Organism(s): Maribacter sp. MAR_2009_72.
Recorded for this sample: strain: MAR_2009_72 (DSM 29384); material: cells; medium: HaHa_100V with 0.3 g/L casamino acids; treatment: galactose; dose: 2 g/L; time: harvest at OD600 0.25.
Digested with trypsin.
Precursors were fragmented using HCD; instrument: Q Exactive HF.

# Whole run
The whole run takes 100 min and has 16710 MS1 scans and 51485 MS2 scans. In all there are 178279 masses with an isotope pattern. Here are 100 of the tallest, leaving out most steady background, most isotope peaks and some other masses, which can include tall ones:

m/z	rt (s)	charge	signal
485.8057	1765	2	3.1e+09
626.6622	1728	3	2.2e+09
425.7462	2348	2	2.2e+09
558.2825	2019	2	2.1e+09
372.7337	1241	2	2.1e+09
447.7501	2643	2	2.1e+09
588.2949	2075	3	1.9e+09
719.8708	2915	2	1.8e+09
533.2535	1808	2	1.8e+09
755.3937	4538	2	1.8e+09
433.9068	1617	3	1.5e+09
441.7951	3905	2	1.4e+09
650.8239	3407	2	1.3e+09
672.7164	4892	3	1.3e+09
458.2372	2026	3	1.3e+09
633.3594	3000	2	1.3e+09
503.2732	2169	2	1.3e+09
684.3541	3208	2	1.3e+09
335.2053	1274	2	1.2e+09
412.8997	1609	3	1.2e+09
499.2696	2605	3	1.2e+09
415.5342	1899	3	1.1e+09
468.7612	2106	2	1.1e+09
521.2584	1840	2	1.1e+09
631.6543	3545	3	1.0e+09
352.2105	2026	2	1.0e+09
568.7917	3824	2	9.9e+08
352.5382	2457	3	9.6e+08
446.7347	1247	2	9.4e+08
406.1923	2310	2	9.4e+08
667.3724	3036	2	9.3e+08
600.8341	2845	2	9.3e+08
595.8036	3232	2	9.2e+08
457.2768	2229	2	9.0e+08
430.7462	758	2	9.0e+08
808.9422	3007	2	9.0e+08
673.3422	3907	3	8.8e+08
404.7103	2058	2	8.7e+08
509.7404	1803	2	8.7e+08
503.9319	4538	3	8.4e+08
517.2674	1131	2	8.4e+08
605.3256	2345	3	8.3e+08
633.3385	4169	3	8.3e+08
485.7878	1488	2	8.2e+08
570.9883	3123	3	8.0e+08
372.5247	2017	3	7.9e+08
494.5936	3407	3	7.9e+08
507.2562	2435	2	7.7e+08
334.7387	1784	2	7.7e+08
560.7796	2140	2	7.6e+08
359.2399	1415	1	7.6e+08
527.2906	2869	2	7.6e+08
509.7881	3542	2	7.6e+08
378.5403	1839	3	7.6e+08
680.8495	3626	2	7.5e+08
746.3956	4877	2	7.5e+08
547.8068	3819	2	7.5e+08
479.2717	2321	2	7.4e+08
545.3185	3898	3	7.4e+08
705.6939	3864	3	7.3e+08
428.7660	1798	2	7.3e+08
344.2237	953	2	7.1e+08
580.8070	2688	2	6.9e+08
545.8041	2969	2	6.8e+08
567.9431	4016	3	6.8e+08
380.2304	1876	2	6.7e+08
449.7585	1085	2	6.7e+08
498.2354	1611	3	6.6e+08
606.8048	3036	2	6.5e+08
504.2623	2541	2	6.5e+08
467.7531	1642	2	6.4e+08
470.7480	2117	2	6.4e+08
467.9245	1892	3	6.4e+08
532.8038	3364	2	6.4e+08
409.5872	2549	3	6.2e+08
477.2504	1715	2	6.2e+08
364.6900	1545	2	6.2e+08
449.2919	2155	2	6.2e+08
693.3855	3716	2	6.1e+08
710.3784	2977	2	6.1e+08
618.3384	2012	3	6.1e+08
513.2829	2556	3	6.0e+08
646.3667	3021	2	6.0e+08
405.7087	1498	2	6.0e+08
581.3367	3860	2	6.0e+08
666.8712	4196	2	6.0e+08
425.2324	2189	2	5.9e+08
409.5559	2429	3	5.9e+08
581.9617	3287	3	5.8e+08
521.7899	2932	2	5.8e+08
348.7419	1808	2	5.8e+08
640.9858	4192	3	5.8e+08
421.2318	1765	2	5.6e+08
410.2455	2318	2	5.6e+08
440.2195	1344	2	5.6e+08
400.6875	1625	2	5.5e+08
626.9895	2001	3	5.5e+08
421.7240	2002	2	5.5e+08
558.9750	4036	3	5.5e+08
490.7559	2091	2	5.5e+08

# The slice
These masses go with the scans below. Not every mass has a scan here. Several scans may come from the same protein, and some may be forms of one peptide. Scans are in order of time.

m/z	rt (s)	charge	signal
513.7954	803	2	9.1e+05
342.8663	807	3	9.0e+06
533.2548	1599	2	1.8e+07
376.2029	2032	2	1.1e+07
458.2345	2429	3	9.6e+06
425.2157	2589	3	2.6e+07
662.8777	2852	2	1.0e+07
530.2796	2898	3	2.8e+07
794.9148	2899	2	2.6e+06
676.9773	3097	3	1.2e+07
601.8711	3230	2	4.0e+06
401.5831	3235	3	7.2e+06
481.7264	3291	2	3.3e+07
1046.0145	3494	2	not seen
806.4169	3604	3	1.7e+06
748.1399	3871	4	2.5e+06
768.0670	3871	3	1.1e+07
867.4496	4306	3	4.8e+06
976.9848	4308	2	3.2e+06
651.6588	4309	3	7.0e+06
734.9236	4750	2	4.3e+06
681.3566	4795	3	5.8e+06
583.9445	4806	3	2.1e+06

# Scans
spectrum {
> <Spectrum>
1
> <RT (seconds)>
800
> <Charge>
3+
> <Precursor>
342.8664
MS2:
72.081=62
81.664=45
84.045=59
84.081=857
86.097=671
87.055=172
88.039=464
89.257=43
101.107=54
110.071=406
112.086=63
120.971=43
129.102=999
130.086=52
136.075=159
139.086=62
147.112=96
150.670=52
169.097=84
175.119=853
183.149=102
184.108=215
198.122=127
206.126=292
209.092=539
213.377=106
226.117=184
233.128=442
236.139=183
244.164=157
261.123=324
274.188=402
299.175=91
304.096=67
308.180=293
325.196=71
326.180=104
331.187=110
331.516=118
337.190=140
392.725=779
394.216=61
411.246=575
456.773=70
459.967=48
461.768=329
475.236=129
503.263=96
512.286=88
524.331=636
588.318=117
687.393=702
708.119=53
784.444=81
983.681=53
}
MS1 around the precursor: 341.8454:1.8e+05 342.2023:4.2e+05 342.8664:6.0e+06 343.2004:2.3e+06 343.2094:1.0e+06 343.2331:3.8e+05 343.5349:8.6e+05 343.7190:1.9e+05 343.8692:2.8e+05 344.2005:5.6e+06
Peak labels: 72.08 -> V immonium, 84.08 -> K-NH3 immonium, 86.10 -> L/I immonium, 87.06 -> a1, 101.11 -> K immonium, 110.07 -> H immonium, 112.09 -> R-NH3 immonium, 136.08 -> Y immonium, 175.12 -> y1, 206.13 -> y3^2, 226.12 -> b2-NH3, 233.13 -> int PY-CO, 261.12 -> int PY, 274.19 -> y2, 337.19 -> precursor-NH3^3, 392.73 -> y6^2, 394.22 -> y3-NH3, 411.25 -> y3, 456.77 -> y7^2, 503.26 -> b4, 524.33 -> y4, 687.39 -> y5, 784.44 -> y6
Best match: NKPYLHVR
Match confidence: high, 99%

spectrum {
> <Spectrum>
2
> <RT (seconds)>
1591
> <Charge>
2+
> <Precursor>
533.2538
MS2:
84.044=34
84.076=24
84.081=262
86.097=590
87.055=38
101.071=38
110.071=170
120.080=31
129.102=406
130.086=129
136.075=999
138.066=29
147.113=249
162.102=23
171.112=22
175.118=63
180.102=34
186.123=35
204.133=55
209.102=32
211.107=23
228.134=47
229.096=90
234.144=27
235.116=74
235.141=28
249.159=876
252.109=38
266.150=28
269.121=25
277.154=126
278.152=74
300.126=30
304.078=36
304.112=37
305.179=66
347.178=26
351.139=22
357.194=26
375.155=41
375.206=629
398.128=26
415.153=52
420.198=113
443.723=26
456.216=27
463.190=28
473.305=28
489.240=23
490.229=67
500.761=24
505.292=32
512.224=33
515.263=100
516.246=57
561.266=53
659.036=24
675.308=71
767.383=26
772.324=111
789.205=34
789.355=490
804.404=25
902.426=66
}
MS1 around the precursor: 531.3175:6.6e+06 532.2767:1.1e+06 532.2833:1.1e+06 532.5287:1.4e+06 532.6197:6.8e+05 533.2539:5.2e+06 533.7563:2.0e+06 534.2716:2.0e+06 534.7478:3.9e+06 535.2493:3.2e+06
Peak labels: 84.08 -> K-NH3 immonium, 86.10 -> L/I immonium, 87.06 -> N immonium, 129.10 -> y1-H2O, 130.09 -> y1-NH3, 136.08 -> Y immonium, 147.11 -> y1, 228.13 -> int IN, 249.16 -> a2, 277.15 -> b2, 278.15 -> y2, 357.19 -> y3-H2O, 375.21 -> y3, 415.15 -> int NNAD, 490.23 -> y4, 561.27 -> y5, 675.31 -> y6, 772.32 -> y7-NH3, 789.36 -> y7, 902.43 -> y8
Best match: YINNADPMK
Match confidence: high, 99%

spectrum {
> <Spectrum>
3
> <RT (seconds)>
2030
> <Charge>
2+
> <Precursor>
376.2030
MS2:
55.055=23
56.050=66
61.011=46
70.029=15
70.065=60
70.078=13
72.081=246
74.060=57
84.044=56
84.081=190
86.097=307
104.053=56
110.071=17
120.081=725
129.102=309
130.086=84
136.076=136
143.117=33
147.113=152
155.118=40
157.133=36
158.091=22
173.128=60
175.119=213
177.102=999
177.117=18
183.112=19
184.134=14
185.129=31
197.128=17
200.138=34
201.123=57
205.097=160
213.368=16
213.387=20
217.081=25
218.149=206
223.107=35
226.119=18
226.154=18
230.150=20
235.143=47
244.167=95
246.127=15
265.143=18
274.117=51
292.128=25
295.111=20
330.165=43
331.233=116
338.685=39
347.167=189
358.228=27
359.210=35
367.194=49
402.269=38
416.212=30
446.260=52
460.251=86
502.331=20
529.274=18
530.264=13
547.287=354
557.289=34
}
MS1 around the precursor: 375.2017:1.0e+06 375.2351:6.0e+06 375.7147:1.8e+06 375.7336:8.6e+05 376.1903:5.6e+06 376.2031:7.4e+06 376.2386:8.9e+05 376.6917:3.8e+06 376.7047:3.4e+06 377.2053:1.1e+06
Peak labels: 74.06 -> T immonium, 84.08 -> K-NH3 immonium, 86.10 -> L/I immonium, 120.08 -> F immonium, 129.10 -> y1-H2O, 130.09 -> y1-NH3, 147.11 -> y1, 157.13 -> int IA-CO, 177.10 -> a2, 185.13 -> int IA, 200.14 -> y2-H2O, 201.12 -> y2-NH3, 205.10 -> b2, 217.08 -> int TD, 218.15 -> y2, 330.17 -> int TDI, 331.23 -> y3, 338.69 -> y6-H2O^2, 367.19 -> precursor-H2O^2, 446.26 -> y4
Best match: GFTDIAK
Match confidence: medium, 80%

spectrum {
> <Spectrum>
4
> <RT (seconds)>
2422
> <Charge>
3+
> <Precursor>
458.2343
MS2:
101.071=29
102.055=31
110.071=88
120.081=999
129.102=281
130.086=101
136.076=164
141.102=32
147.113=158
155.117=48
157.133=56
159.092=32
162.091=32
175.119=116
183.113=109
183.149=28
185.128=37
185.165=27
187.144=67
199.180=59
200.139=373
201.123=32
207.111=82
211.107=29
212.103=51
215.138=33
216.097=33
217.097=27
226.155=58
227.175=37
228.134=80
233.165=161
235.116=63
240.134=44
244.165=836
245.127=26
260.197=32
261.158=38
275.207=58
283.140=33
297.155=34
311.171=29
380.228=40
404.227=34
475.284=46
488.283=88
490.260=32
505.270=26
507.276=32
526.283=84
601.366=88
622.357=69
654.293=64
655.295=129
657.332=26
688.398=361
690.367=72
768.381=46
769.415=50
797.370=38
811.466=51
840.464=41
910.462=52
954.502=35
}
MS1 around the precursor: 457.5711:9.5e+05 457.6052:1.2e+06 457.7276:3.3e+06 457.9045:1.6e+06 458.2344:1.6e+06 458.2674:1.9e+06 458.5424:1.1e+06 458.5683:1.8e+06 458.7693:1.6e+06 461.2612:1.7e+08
Peak labels: 102.06 -> E immonium, 120.08 -> F immonium, 129.10 -> y1-H2O, 130.09 -> y1-NH3, 147.11 -> y1, 207.11 -> a2, 217.10 -> b2-H2O, 275.21 -> y2, 283.14 -> int PNA, 475.28 -> y4, 526.28 -> y9^2, 622.36 -> y5, 769.42 -> y6, 840.46 -> y7, 954.50 -> y8
Best match: FSSPNAFFAEKK
Match confidence: high, 99%

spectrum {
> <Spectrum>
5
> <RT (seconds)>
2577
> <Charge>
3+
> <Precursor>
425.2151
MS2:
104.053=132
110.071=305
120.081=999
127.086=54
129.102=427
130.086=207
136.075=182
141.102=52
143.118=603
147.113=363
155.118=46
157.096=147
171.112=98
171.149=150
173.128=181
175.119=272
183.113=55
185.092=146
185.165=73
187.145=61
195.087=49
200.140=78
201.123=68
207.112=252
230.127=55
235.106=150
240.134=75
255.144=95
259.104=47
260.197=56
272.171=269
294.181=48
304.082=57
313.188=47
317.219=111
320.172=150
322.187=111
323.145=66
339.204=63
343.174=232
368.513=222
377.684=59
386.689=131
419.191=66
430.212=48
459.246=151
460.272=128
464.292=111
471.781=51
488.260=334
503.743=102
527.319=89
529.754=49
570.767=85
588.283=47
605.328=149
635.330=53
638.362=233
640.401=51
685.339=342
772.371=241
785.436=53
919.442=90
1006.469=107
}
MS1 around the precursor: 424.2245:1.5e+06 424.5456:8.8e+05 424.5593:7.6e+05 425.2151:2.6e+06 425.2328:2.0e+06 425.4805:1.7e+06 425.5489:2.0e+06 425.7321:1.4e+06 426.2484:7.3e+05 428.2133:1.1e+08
Peak labels: 110.07 -> H immonium, 120.08 -> F immonium, 143.12 -> a2, 157.10 -> int PS-CO, 171.11 -> b2, 175.12 -> y1, 185.09 -> int PS, 207.11 -> int SF-CO, 230.13 -> y3^2, 235.11 -> int SF, 322.19 -> y2, 343.17 -> y5^2, 368.51 -> y9^3, 377.68 -> y6-H2O^2, 386.69 -> y6^2, 419.19 -> int PSFS, 459.25 -> y3, 503.74 -> y8^2, 588.28 -> y4, 685.34 -> y5, 772.37 -> y6, 919.44 -> y7, 1006.47 -> y8
Best match: GIPSFSPEHFR
Match confidence: high, 99%

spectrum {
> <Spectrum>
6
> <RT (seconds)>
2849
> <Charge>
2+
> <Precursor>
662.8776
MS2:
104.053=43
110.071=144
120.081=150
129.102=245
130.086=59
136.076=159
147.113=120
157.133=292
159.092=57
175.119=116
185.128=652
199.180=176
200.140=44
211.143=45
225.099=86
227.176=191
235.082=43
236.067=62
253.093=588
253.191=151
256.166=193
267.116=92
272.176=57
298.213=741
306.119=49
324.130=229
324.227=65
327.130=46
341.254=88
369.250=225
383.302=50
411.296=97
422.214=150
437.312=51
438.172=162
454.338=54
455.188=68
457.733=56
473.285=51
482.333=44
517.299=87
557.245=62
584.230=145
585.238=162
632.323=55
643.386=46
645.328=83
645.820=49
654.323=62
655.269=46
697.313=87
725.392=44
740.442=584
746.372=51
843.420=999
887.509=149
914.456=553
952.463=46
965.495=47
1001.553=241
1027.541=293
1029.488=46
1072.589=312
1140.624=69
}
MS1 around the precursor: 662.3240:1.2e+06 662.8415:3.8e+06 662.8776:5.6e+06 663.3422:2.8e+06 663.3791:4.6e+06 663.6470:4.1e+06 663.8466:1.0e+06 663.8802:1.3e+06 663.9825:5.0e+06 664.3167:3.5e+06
Peak labels: 129.10 -> y1-H2O, 130.09 -> y1-NH3, 147.11 -> y1, 157.13 -> a2, 185.13 -> b2, 199.18 -> int LL-CO, 227.18 -> int LL, 298.21 -> b3, 327.13 -> int PND, 383.30 -> a4, 411.30 -> b4, 422.21 -> y7^2, 454.34 -> a5, 455.19 -> int PNDQ, 457.73 -> y8^2, 482.33 -> b5, 517.30 -> y4, 584.23 -> int PNDQE, 632.32 -> y5, 697.31 -> int PNDQEI, 746.37 -> y6, 843.42 -> y7, 914.46 -> y8, 1027.54 -> y9, 1140.62 -> y10
Best match: ALLLAPNDQEIK
Match confidence: high, 99%
Probably co-isolated: DHANFPGLGGLAR/2 at m/z 662.84, with 175.12 -> y1, 253.09 -> b2, 324.13 -> b3, 438.17 -> b4, 473.29 -> y5, 585.24 -> b5, 643.39 -> y7, 740.44 -> y8, 887.51 -> y9, 1001.55 -> y10, 1072.59 -> y11

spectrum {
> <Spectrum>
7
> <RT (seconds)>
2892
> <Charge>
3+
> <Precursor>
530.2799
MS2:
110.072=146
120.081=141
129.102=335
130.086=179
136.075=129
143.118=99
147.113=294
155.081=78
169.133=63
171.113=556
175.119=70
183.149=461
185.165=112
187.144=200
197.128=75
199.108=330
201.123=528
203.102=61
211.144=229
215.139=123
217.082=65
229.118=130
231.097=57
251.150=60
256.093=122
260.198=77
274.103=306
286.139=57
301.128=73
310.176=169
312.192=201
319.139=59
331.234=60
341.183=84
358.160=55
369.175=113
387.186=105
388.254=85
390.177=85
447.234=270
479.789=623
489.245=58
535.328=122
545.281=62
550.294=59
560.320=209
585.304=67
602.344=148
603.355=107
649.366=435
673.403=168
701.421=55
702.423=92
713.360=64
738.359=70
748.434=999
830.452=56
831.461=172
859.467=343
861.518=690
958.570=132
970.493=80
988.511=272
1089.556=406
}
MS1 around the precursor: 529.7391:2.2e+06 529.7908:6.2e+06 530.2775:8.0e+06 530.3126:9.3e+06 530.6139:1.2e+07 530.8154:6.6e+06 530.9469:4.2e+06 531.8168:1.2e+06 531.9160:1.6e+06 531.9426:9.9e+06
Peak labels: 110.07 -> H immonium, 129.10 -> y1-H2O, 130.09 -> y1-NH3, 136.08 -> Y immonium, 143.12 -> a2, 147.11 -> y1, 171.11 -> b2, 256.09 -> int GDT-H2O, 274.10 -> int GDT, 286.14 -> b3, 310.18 -> y2, 369.18 -> b4-H2O, 387.19 -> b4, 447.23 -> y3, 545.28 -> y9^2, 560.32 -> y4, 673.40 -> y5, 859.47 -> y7, 970.49 -> y8-H2O, 988.51 -> y8, 1089.56 -> y9
Best match: IGDTLTEGEILHYK
Match confidence: high, 99%
Probably co-isolated: TPIVNFGAIK/2 at m/z 530.31, with 199.11 -> b2, 260.20 -> y2, 312.19 -> b3, 331.23 -> y3, 388.25 -> y4, 649.37 -> y6, 748.43 -> y7, 861.52 -> y8, 958.57 -> y9

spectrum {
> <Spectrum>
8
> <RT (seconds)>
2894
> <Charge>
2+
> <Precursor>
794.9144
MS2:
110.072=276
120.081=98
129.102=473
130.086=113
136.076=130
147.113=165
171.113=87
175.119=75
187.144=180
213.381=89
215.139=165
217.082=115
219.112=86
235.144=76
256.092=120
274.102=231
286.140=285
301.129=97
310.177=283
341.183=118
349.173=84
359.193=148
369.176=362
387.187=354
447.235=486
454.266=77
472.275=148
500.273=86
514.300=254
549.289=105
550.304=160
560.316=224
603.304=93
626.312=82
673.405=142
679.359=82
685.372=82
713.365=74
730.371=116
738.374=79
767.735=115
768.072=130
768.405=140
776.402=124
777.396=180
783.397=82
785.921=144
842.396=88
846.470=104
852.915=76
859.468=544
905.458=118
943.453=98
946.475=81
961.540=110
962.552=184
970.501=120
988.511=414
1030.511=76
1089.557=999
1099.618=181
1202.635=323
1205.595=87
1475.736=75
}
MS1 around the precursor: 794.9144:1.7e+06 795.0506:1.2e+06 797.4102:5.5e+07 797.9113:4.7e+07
Same neutral mass as scan 7, in a different charge state and at about the same time. Recurring here: scan 7's y1, y2, y3, y4, y5, y7, y8 and y9.
Peak labels: 110.07 -> H immonium, 129.10 -> y1-H2O, 130.09 -> y1-NH3, 136.08 -> Y immonium, 147.11 -> y1, 171.11 -> b2, 187.14 -> int TL-CO, 215.14 -> int TL, 217.08 -> int DT, 256.09 -> int GDT-H2O, 274.10 -> int GDT, 286.14 -> b3, 301.13 -> int HY, 310.18 -> y2, 359.19 -> a4, 369.18 -> b4-H2O, 387.19 -> b4, 447.24 -> y3, 472.28 -> a5, 500.27 -> b5, 560.32 -> y4, 673.41 -> y5, 738.37 -> y13^2, 859.47 -> y7, 970.50 -> y8-H2O, 988.51 -> y8, 1089.56 -> y9, 1202.64 -> y10, 1475.74 -> y13
Best match: IGDTLTEGEILHYK
Match confidence: high, 99%

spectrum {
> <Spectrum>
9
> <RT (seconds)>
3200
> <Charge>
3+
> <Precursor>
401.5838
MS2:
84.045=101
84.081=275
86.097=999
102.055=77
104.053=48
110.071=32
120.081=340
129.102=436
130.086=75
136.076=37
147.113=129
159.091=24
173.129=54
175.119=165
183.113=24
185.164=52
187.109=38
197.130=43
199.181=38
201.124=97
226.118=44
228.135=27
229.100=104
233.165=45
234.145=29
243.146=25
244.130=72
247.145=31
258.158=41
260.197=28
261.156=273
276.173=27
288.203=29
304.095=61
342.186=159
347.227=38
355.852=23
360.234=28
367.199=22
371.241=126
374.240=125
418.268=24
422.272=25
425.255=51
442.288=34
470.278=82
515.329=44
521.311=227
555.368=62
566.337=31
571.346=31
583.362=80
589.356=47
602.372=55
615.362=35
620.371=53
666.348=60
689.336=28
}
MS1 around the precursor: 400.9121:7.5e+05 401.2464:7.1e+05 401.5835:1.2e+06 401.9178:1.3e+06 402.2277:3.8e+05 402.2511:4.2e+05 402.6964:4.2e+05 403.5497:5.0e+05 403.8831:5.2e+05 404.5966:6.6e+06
Peak labels: 84.08 -> K-NH3 immonium, 86.10 -> L/I immonium, 104.05 -> M immonium, 120.08 -> F immonium, 129.10 -> y1-H2O, 130.09 -> y1-NH3, 147.11 -> y1, 228.14 -> int IN, 229.10 -> int PM, 243.15 -> y2-H2O, 244.13 -> y2-NH3, 247.15 -> int VF, 261.16 -> y2, 342.19 -> int IPM, 374.24 -> y3, 442.29 -> a4, 470.28 -> b4, 521.31 -> y4, 555.37 -> a5, 566.34 -> b5-NH3, 583.36 -> b5, 620.37 -> y5
Best match: KIPMLVFINK
Match confidence: high, 99%

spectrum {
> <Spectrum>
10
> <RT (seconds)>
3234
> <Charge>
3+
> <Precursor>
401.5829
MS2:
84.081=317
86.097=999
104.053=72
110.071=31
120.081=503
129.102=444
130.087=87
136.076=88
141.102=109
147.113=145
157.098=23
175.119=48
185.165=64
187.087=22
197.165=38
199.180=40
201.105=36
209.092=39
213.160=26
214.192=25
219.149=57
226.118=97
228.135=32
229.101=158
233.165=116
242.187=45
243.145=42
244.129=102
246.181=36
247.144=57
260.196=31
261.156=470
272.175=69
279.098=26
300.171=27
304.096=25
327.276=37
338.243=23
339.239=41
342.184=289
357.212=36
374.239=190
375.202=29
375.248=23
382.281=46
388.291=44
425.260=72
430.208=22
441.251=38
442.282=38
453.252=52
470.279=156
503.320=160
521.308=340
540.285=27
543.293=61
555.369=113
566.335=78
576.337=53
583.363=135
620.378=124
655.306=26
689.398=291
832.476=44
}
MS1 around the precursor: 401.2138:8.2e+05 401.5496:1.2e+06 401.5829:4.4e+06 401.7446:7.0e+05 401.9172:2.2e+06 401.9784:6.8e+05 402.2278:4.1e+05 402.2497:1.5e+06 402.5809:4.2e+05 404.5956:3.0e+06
The same precursor as scan 9. Recurring here: scan 9's b4, b5, y1, y2, y3, y4 and y5.
Peak labels: 84.08 -> K-NH3 immonium, 86.10 -> L/I immonium, 104.05 -> M immonium, 120.08 -> F immonium, 129.10 -> y1-H2O, 130.09 -> y1-NH3, 147.11 -> y1, 185.17 -> int LV-CO, 201.11 -> int PM-CO, 213.16 -> int LV, 214.19 -> a2, 219.15 -> int VF-CO, 228.14 -> int IN, 229.10 -> int PM, 242.19 -> b2, 243.15 -> y2-H2O, 244.13 -> y2-NH3, 247.14 -> int VF, 261.16 -> y2, 339.24 -> b3, 342.18 -> int IPM, 357.21 -> y3-NH3, 374.24 -> y3, 375.20 -> int FIN, 441.25 -> int PMLV, 442.28 -> a4, 453.25 -> b4-NH3, 470.28 -> b4, 521.31 -> y4, 555.37 -> a5, 566.34 -> b5-NH3, 583.36 -> b5, 620.38 -> y5
Best match: KIPMLVFINK
Match confidence: high, 99%

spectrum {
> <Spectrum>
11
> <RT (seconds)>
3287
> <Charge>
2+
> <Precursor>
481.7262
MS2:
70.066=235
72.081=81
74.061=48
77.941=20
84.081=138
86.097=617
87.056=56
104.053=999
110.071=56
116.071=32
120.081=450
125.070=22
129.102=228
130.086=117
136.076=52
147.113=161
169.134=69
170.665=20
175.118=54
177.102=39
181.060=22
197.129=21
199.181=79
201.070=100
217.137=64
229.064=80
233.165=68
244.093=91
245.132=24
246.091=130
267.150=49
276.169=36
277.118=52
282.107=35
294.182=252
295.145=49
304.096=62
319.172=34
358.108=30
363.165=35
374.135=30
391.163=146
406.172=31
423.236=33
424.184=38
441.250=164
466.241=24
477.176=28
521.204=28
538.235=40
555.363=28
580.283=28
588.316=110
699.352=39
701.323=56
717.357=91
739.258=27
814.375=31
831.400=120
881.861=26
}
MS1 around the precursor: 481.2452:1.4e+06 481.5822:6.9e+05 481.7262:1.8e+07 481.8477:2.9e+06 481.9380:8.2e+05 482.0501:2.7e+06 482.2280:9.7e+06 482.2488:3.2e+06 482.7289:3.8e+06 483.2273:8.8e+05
Peak labels: 84.08 -> K-NH3 immonium, 87.06 -> N immonium, 104.05 -> M immonium, 120.08 -> F immonium, 129.10 -> y1-H2O, 130.09 -> y1-NH3, 147.11 -> y1, 229.06 -> b2-NH3, 244.09 -> int NE, 246.09 -> b2, 267.15 -> int FF-CO, 276.17 -> y2-H2O, 277.12 -> int EF, 294.18 -> y2, 295.15 -> int FF, 358.11 -> b3-NH3, 391.16 -> int NEF, 406.17 -> int EFF-H2O, 423.24 -> y3-H2O, 424.18 -> int EFF, 441.25 -> y3, 588.32 -> y4, 699.35 -> y5-H2O, 717.36 -> y5, 814.38 -> y6-NH3, 831.40 -> y6
Best match: MNEFFFK
Match confidence: high, 99%

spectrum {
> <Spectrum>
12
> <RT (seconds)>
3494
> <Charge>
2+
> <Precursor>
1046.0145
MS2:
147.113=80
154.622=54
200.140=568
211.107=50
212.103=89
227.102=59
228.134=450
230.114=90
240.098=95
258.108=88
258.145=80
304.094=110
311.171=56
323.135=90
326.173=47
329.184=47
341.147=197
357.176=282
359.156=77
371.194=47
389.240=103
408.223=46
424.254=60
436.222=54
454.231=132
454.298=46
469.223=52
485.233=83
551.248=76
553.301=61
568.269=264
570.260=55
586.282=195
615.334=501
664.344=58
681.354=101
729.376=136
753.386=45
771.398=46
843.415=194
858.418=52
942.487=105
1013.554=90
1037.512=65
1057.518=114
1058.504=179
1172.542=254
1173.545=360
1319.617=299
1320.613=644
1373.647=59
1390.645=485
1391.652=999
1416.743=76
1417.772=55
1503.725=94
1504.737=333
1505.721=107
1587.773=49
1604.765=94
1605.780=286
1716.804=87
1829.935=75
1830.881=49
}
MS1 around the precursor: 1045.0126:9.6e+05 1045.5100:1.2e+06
Peak labels: no ion series assigned
Best match: unassigned

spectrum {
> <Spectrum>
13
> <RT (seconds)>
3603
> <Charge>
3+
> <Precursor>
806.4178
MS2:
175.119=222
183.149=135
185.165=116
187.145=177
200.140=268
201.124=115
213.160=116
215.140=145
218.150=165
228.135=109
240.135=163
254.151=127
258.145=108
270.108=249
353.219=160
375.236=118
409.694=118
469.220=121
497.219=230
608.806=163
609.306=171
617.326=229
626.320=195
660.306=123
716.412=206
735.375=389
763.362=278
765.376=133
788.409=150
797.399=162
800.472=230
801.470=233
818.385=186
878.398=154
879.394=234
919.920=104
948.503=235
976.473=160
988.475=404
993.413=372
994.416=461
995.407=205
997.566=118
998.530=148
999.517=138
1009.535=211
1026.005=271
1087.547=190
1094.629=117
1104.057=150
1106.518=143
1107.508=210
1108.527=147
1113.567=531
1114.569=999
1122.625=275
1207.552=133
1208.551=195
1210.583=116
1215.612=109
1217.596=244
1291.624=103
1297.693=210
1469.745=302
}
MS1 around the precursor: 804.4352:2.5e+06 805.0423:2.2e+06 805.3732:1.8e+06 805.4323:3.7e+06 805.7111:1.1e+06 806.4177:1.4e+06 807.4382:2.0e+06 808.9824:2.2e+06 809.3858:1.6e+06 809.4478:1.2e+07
Peak labels: 240.14 -> b2-H2O, 258.15 -> b2, 270.11 -> int PGD, 353.22 -> b3-H2O, 409.69 -> y7^2, 609.31 -> b11^2, 735.38 -> y14^2, 818.39 -> y7, 948.50 -> b8, 988.48 -> y9, 1087.55 -> y10, 1217.60 -> b11, 1469.75 -> y14
Best match: KEIVDISYPGDIVGLHDTGNFK
Match confidence: fairly high, 90%

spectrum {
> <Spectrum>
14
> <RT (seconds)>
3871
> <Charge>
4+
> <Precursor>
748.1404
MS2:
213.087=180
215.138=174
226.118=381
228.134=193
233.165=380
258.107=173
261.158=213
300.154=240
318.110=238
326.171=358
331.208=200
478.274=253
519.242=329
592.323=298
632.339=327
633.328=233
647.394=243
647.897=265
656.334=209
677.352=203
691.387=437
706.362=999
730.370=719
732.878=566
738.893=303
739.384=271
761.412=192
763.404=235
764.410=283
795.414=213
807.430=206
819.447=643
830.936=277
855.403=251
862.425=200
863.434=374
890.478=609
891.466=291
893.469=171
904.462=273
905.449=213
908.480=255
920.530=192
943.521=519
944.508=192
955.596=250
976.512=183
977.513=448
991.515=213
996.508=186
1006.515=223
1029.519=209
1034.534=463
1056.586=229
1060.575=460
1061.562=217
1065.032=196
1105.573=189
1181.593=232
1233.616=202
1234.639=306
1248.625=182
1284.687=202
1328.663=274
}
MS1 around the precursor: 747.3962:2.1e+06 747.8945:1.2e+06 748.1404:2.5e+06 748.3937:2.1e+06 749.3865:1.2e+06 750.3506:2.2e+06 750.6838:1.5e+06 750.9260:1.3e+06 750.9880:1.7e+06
Peak labels: 331.21 -> y3, 478.27 -> y4, 592.32 -> y5, 632.34 -> b5, 656.33 -> y12-NH3^2, 706.36 -> y6, 732.88 -> b12^2, 795.41 -> b6, 819.45 -> y7, 830.94 -> b14^2, 890.48 -> y8, 891.47 -> b7-NH3, 904.46 -> b15^2, 908.48 -> b7, 977.51 -> y9, 1006.52 -> b17^2, 1034.53 -> y10, 1181.59 -> y11, 1328.66 -> y12
Best match: FNKELYLKGDQQPVFFGSALNNFGVR via the M+1 peak
Match confidence: high, 99%

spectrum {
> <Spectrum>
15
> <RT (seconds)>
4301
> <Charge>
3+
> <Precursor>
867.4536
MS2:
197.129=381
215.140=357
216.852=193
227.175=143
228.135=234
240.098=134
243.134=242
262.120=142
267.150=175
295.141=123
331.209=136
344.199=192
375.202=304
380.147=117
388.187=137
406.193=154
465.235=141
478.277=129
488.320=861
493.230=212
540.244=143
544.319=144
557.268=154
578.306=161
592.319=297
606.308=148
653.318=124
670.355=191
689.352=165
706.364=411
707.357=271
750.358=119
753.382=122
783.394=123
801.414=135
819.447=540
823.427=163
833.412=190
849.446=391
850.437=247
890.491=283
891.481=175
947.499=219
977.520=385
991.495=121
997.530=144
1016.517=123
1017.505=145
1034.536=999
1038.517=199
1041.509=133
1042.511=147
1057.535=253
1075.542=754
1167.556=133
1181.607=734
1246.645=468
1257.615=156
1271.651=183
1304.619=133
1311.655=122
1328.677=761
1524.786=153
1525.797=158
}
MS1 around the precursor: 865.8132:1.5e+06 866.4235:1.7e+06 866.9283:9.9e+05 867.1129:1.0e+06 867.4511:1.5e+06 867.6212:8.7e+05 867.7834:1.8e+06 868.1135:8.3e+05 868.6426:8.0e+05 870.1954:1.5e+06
Peak labels: 197.13 -> int PV, 215.14 -> a2, 228.14 -> int LN, 243.13 -> b2, 262.12 -> int NF, 267.15 -> int FF-CO, 295.14 -> int FF, 331.21 -> y3, 344.20 -> int PVF, 388.19 -> b3-H2O, 406.19 -> b3, 465.24 -> b8-H2O^2, 478.28 -> y4, 592.32 -> y5, 706.36 -> y6, 783.39 -> b13^2, 801.41 -> b7-H2O, 819.45 -> y7, 890.49 -> y8, 977.52 -> y9, 1016.52 -> y10-H2O, 1017.51 -> y10-NH3, 1034.54 -> y10, 1057.54 -> b9-H2O, 1075.54 -> b9, 1181.61 -> y11, 1271.65 -> b11, 1311.66 -> y12-NH3, 1328.68 -> y12, 1524.79 -> y14, 1525.80 -> y14 13C
Best match: ELYLKGDQQPVFFGSALNNFGVR via the M+1 peak
Match confidence: high, 99%

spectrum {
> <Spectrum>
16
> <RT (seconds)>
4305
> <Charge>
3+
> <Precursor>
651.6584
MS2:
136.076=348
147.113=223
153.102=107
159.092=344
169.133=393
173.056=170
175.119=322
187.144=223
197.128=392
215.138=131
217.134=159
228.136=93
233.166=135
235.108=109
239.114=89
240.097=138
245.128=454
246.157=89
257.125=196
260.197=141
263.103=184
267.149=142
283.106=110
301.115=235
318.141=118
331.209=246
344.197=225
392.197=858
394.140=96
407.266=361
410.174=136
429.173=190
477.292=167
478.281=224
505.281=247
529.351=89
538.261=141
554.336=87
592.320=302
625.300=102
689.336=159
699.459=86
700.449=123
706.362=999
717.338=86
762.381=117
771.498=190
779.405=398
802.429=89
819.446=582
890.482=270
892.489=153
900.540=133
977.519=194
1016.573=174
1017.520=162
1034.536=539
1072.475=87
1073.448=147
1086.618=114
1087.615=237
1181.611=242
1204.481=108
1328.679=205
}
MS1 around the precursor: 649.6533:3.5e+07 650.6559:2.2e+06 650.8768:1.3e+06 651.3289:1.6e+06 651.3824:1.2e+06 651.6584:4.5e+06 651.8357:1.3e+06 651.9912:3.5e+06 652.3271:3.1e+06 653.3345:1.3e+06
Peak labels: 173.06 -> b2, 175.12 -> y1, 283.11 -> b3-H2O, 301.12 -> b3, 331.21 -> y3, 344.20 -> int PVF, 429.17 -> b4, 478.28 -> y4, 592.32 -> y5, 625.30 -> b6, 689.34 -> y6-NH3, 706.36 -> y6, 802.43 -> y7-NH3, 819.45 -> y7, 890.48 -> y8, 977.52 -> y9, 1017.52 -> y10-NH3, 1034.54 -> y10, 1181.61 -> y11, 1328.68 -> y12
Best match: GDQQPVFFGSALNNFGVR
Match confidence: high, 99%

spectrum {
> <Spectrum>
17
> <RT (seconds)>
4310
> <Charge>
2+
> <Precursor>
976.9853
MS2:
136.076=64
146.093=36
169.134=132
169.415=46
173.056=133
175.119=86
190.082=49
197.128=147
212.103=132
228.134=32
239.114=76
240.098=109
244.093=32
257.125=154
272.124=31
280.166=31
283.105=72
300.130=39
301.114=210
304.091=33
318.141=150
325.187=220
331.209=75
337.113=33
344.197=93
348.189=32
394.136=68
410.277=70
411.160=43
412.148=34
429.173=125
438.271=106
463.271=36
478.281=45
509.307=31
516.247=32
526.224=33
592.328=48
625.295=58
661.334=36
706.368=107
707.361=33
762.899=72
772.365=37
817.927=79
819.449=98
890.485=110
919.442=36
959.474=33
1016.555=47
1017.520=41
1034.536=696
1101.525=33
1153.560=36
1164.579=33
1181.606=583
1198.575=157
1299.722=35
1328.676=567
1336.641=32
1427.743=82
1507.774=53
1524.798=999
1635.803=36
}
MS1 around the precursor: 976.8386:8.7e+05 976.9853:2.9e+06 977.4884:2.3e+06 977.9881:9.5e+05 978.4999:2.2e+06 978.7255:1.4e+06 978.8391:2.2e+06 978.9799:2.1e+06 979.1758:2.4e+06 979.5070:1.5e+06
Same neutral mass as scan 16, in a different charge state and at about the same time. Recurring here: scan 16's y3, y4, y6, y7, y8, y10, y11 and y12.
Peak labels: 169.13 -> int PV-CO, 173.06 -> b2, 175.12 -> y1, 197.13 -> int PV, 228.13 -> int LN, 244.09 -> int DQ, 257.13 -> int QQ, 283.11 -> b3-H2O, 301.11 -> b3, 331.21 -> y3, 344.20 -> int PVF, 411.16 -> b4-H2O, 412.15 -> b4-NH3, 429.17 -> b4, 478.28 -> y4, 526.22 -> b5, 625.30 -> b6, 706.37 -> y6, 762.90 -> y14^2, 772.37 -> b7, 817.93 -> y15-H2O^2, 819.45 -> y7, 890.49 -> y8, 1017.52 -> y10-NH3, 1034.54 -> y10, 1164.58 -> y11-NH3, 1181.61 -> y11, 1328.68 -> y12, 1427.74 -> y13, 1507.77 -> y14-NH3, 1524.80 -> y14
Best match: GDQQPVFFGSALNNFGVR
Match confidence: high, 99%
Probably co-isolated: IPNIIAAAEITNADAIHPGYGFLSENSK/3 at m/z 976.17, with 325.19 -> b3, 348.19 -> y3, 438.27 -> b4, 1101.53 -> y10, 1198.58 -> y11

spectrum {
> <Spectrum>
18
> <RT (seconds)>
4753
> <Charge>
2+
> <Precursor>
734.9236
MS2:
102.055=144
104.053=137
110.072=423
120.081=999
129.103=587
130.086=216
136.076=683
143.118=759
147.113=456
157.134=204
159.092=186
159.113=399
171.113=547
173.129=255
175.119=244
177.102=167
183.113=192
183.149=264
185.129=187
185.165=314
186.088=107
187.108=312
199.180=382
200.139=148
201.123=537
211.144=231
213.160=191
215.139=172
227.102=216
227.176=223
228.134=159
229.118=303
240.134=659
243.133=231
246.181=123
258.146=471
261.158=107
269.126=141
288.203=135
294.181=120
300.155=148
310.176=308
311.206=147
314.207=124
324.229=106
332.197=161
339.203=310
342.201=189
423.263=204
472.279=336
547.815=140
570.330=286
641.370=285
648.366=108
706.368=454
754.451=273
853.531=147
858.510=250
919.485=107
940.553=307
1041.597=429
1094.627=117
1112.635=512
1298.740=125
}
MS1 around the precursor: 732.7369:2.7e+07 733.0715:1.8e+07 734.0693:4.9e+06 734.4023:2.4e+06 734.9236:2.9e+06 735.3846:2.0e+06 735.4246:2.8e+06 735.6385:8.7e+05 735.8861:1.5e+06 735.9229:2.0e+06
Peak labels: 120.08 -> F immonium, 129.10 -> y1-H2O, 130.09 -> y1-NH3, 136.08 -> Y immonium, 143.12 -> a2, 147.11 -> y1, 157.13 -> int LA-CO, 159.11 -> int SV-CO, 171.11 -> b2, 173.13 -> int IS-CO, 183.11 -> int IS-H2O, 185.13 -> int LA, 185.17 -> int VL-CO, 187.11 -> int SV, 201.12 -> int IS, 213.16 -> int VL, 240.13 -> b3-H2O, 258.15 -> b3, 261.16 -> int FI, 310.18 -> y2, 332.20 -> int LAF, 339.20 -> b4-H2O, 423.26 -> y3, 547.82 -> y10-H2O^2, 570.33 -> y4, 641.37 -> y5, 754.45 -> y6, 853.53 -> y7, 940.55 -> y8, 1041.60 -> y9, 1094.63 -> y10-H2O, 1112.64 -> y10, 1298.74 -> y12
Best match: GISVATSVLAFIYK
Match confidence: low, 50%
Other contenders: GISVATSVLAFLYK (low, 50%)

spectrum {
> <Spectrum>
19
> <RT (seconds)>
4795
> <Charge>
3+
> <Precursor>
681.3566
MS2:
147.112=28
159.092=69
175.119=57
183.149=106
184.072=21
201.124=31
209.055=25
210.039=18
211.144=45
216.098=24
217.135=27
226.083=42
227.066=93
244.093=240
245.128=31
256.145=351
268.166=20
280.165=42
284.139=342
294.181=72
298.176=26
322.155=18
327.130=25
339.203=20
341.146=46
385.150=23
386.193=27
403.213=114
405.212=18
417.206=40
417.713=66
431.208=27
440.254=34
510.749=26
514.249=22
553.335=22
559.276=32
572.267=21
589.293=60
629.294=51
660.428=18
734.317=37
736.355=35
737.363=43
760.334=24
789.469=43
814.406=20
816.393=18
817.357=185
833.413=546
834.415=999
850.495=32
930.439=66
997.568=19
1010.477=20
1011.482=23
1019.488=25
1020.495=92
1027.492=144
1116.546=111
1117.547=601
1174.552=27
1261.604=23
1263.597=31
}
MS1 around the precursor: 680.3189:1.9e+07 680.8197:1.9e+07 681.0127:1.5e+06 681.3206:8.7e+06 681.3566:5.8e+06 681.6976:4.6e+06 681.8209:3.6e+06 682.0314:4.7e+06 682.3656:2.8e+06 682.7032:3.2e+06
Peak labels: 147.11 -> y1, 294.18 -> y2, 514.25 -> y9^2, 553.34 -> b6-H2O, 572.27 -> y4, 629.29 -> y5, 760.33 -> y6, 817.36 -> y7, 850.50 -> b9-H2O, 930.44 -> y8, 997.57 -> b10-H2O, 1010.48 -> y9-NH3, 1011.48 -> y9-NH3 13C, 1027.49 -> y9, 1174.55 -> y10, 1261.60 -> y11
Best match: LGLSVTPLSFPIGMGYDFK
Match confidence: fairly high, 90%

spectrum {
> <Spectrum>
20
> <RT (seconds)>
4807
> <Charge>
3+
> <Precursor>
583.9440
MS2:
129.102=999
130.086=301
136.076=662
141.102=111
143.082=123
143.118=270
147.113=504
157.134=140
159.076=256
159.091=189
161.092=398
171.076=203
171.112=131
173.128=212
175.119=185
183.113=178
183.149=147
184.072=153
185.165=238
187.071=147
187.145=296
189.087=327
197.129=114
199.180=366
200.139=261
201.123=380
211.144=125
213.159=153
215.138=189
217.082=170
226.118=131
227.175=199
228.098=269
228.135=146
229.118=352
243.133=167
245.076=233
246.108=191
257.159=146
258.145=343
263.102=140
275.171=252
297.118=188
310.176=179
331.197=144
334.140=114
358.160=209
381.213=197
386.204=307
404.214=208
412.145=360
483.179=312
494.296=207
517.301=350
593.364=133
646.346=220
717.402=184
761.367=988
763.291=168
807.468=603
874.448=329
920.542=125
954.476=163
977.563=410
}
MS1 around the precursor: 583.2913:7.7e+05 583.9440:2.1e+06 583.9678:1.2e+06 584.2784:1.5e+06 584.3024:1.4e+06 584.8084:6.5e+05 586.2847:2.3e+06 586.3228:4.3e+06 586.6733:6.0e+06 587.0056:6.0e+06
Peak labels: 129.10 -> y1-H2O, 130.09 -> y1-NH3, 147.11 -> y1, 159.08 -> a2, 187.07 -> b2, 257.16 -> y2-H2O, 258.15 -> y2-NH3, 275.17 -> y2, 297.12 -> b3-H2O, 334.14 -> int DAF, 358.16 -> int LDE, 386.20 -> y3-H2O, 404.21 -> y3, 412.15 -> b4-H2O, 483.18 -> b5-H2O, 517.30 -> y4, 646.35 -> y5, 761.37 -> y6, 763.29 -> b7, 874.45 -> y7
Best match: EGQDAFDLLDELEQK
Match confidence: high, 99%

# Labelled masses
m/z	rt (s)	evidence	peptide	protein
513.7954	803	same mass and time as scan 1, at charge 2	NKPYLHVR	prfC
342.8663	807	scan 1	NKPYLHVR	prfC
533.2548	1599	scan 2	YINNADPMK	a variant or close relative of prfC
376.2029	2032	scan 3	GFTDIAK (uncertain)	Uncharacterized protein (A0A1H4KDS2), if the peptide is right
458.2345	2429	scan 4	FSSPNAFFAEKK	prfC
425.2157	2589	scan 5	GIPSFSPEHFR	prfC
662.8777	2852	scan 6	ALLLAPNDQEIK	-
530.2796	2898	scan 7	IGDTLTEGEILHYK	a variant or close relative of prfC
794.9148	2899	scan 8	IGDTLTEGEILHYK	a variant or close relative of prfC
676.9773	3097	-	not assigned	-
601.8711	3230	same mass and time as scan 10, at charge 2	KIPMLVFINK	prfC
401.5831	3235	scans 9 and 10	KIPMLVFINK	prfC
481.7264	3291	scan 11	MNEFFFK	Uncharacterized protein (A0A1H4KDS2)
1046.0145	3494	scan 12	not assigned	-
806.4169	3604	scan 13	KEIVDISYPGDIVGLHDTGNFK	prfC
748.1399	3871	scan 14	FNKELYLKGDQQPVFFGSALNNFGVR via the M+1 peak	prfC
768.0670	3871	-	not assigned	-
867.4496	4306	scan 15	ELYLKGDQQPVFFGSALNNFGVR via the M+1 peak	prfC
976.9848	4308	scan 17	GDQQPVFFGSALNNFGVR	prfC
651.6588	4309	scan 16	GDQQPVFFGSALNNFGVR	prfC
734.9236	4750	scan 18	GISVATSVLAFIYK (I or L uncertain)	a variant or close relative of prfC
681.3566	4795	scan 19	LGLSVTPLSFPIGMGYDFK	prfC
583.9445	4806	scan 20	EGQDAFDLLDELEQK	prfC

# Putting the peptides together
- Scans 1, 2, 4, 5, 7, 8, 9, 10, 13, 14, 15, 16, 17, 18, 19 and 20: 13 peptides of Peptide chain release factor 3 (prfC, A0ABY0U4Q8, Maribacter dokdonensis) or of its close relatives.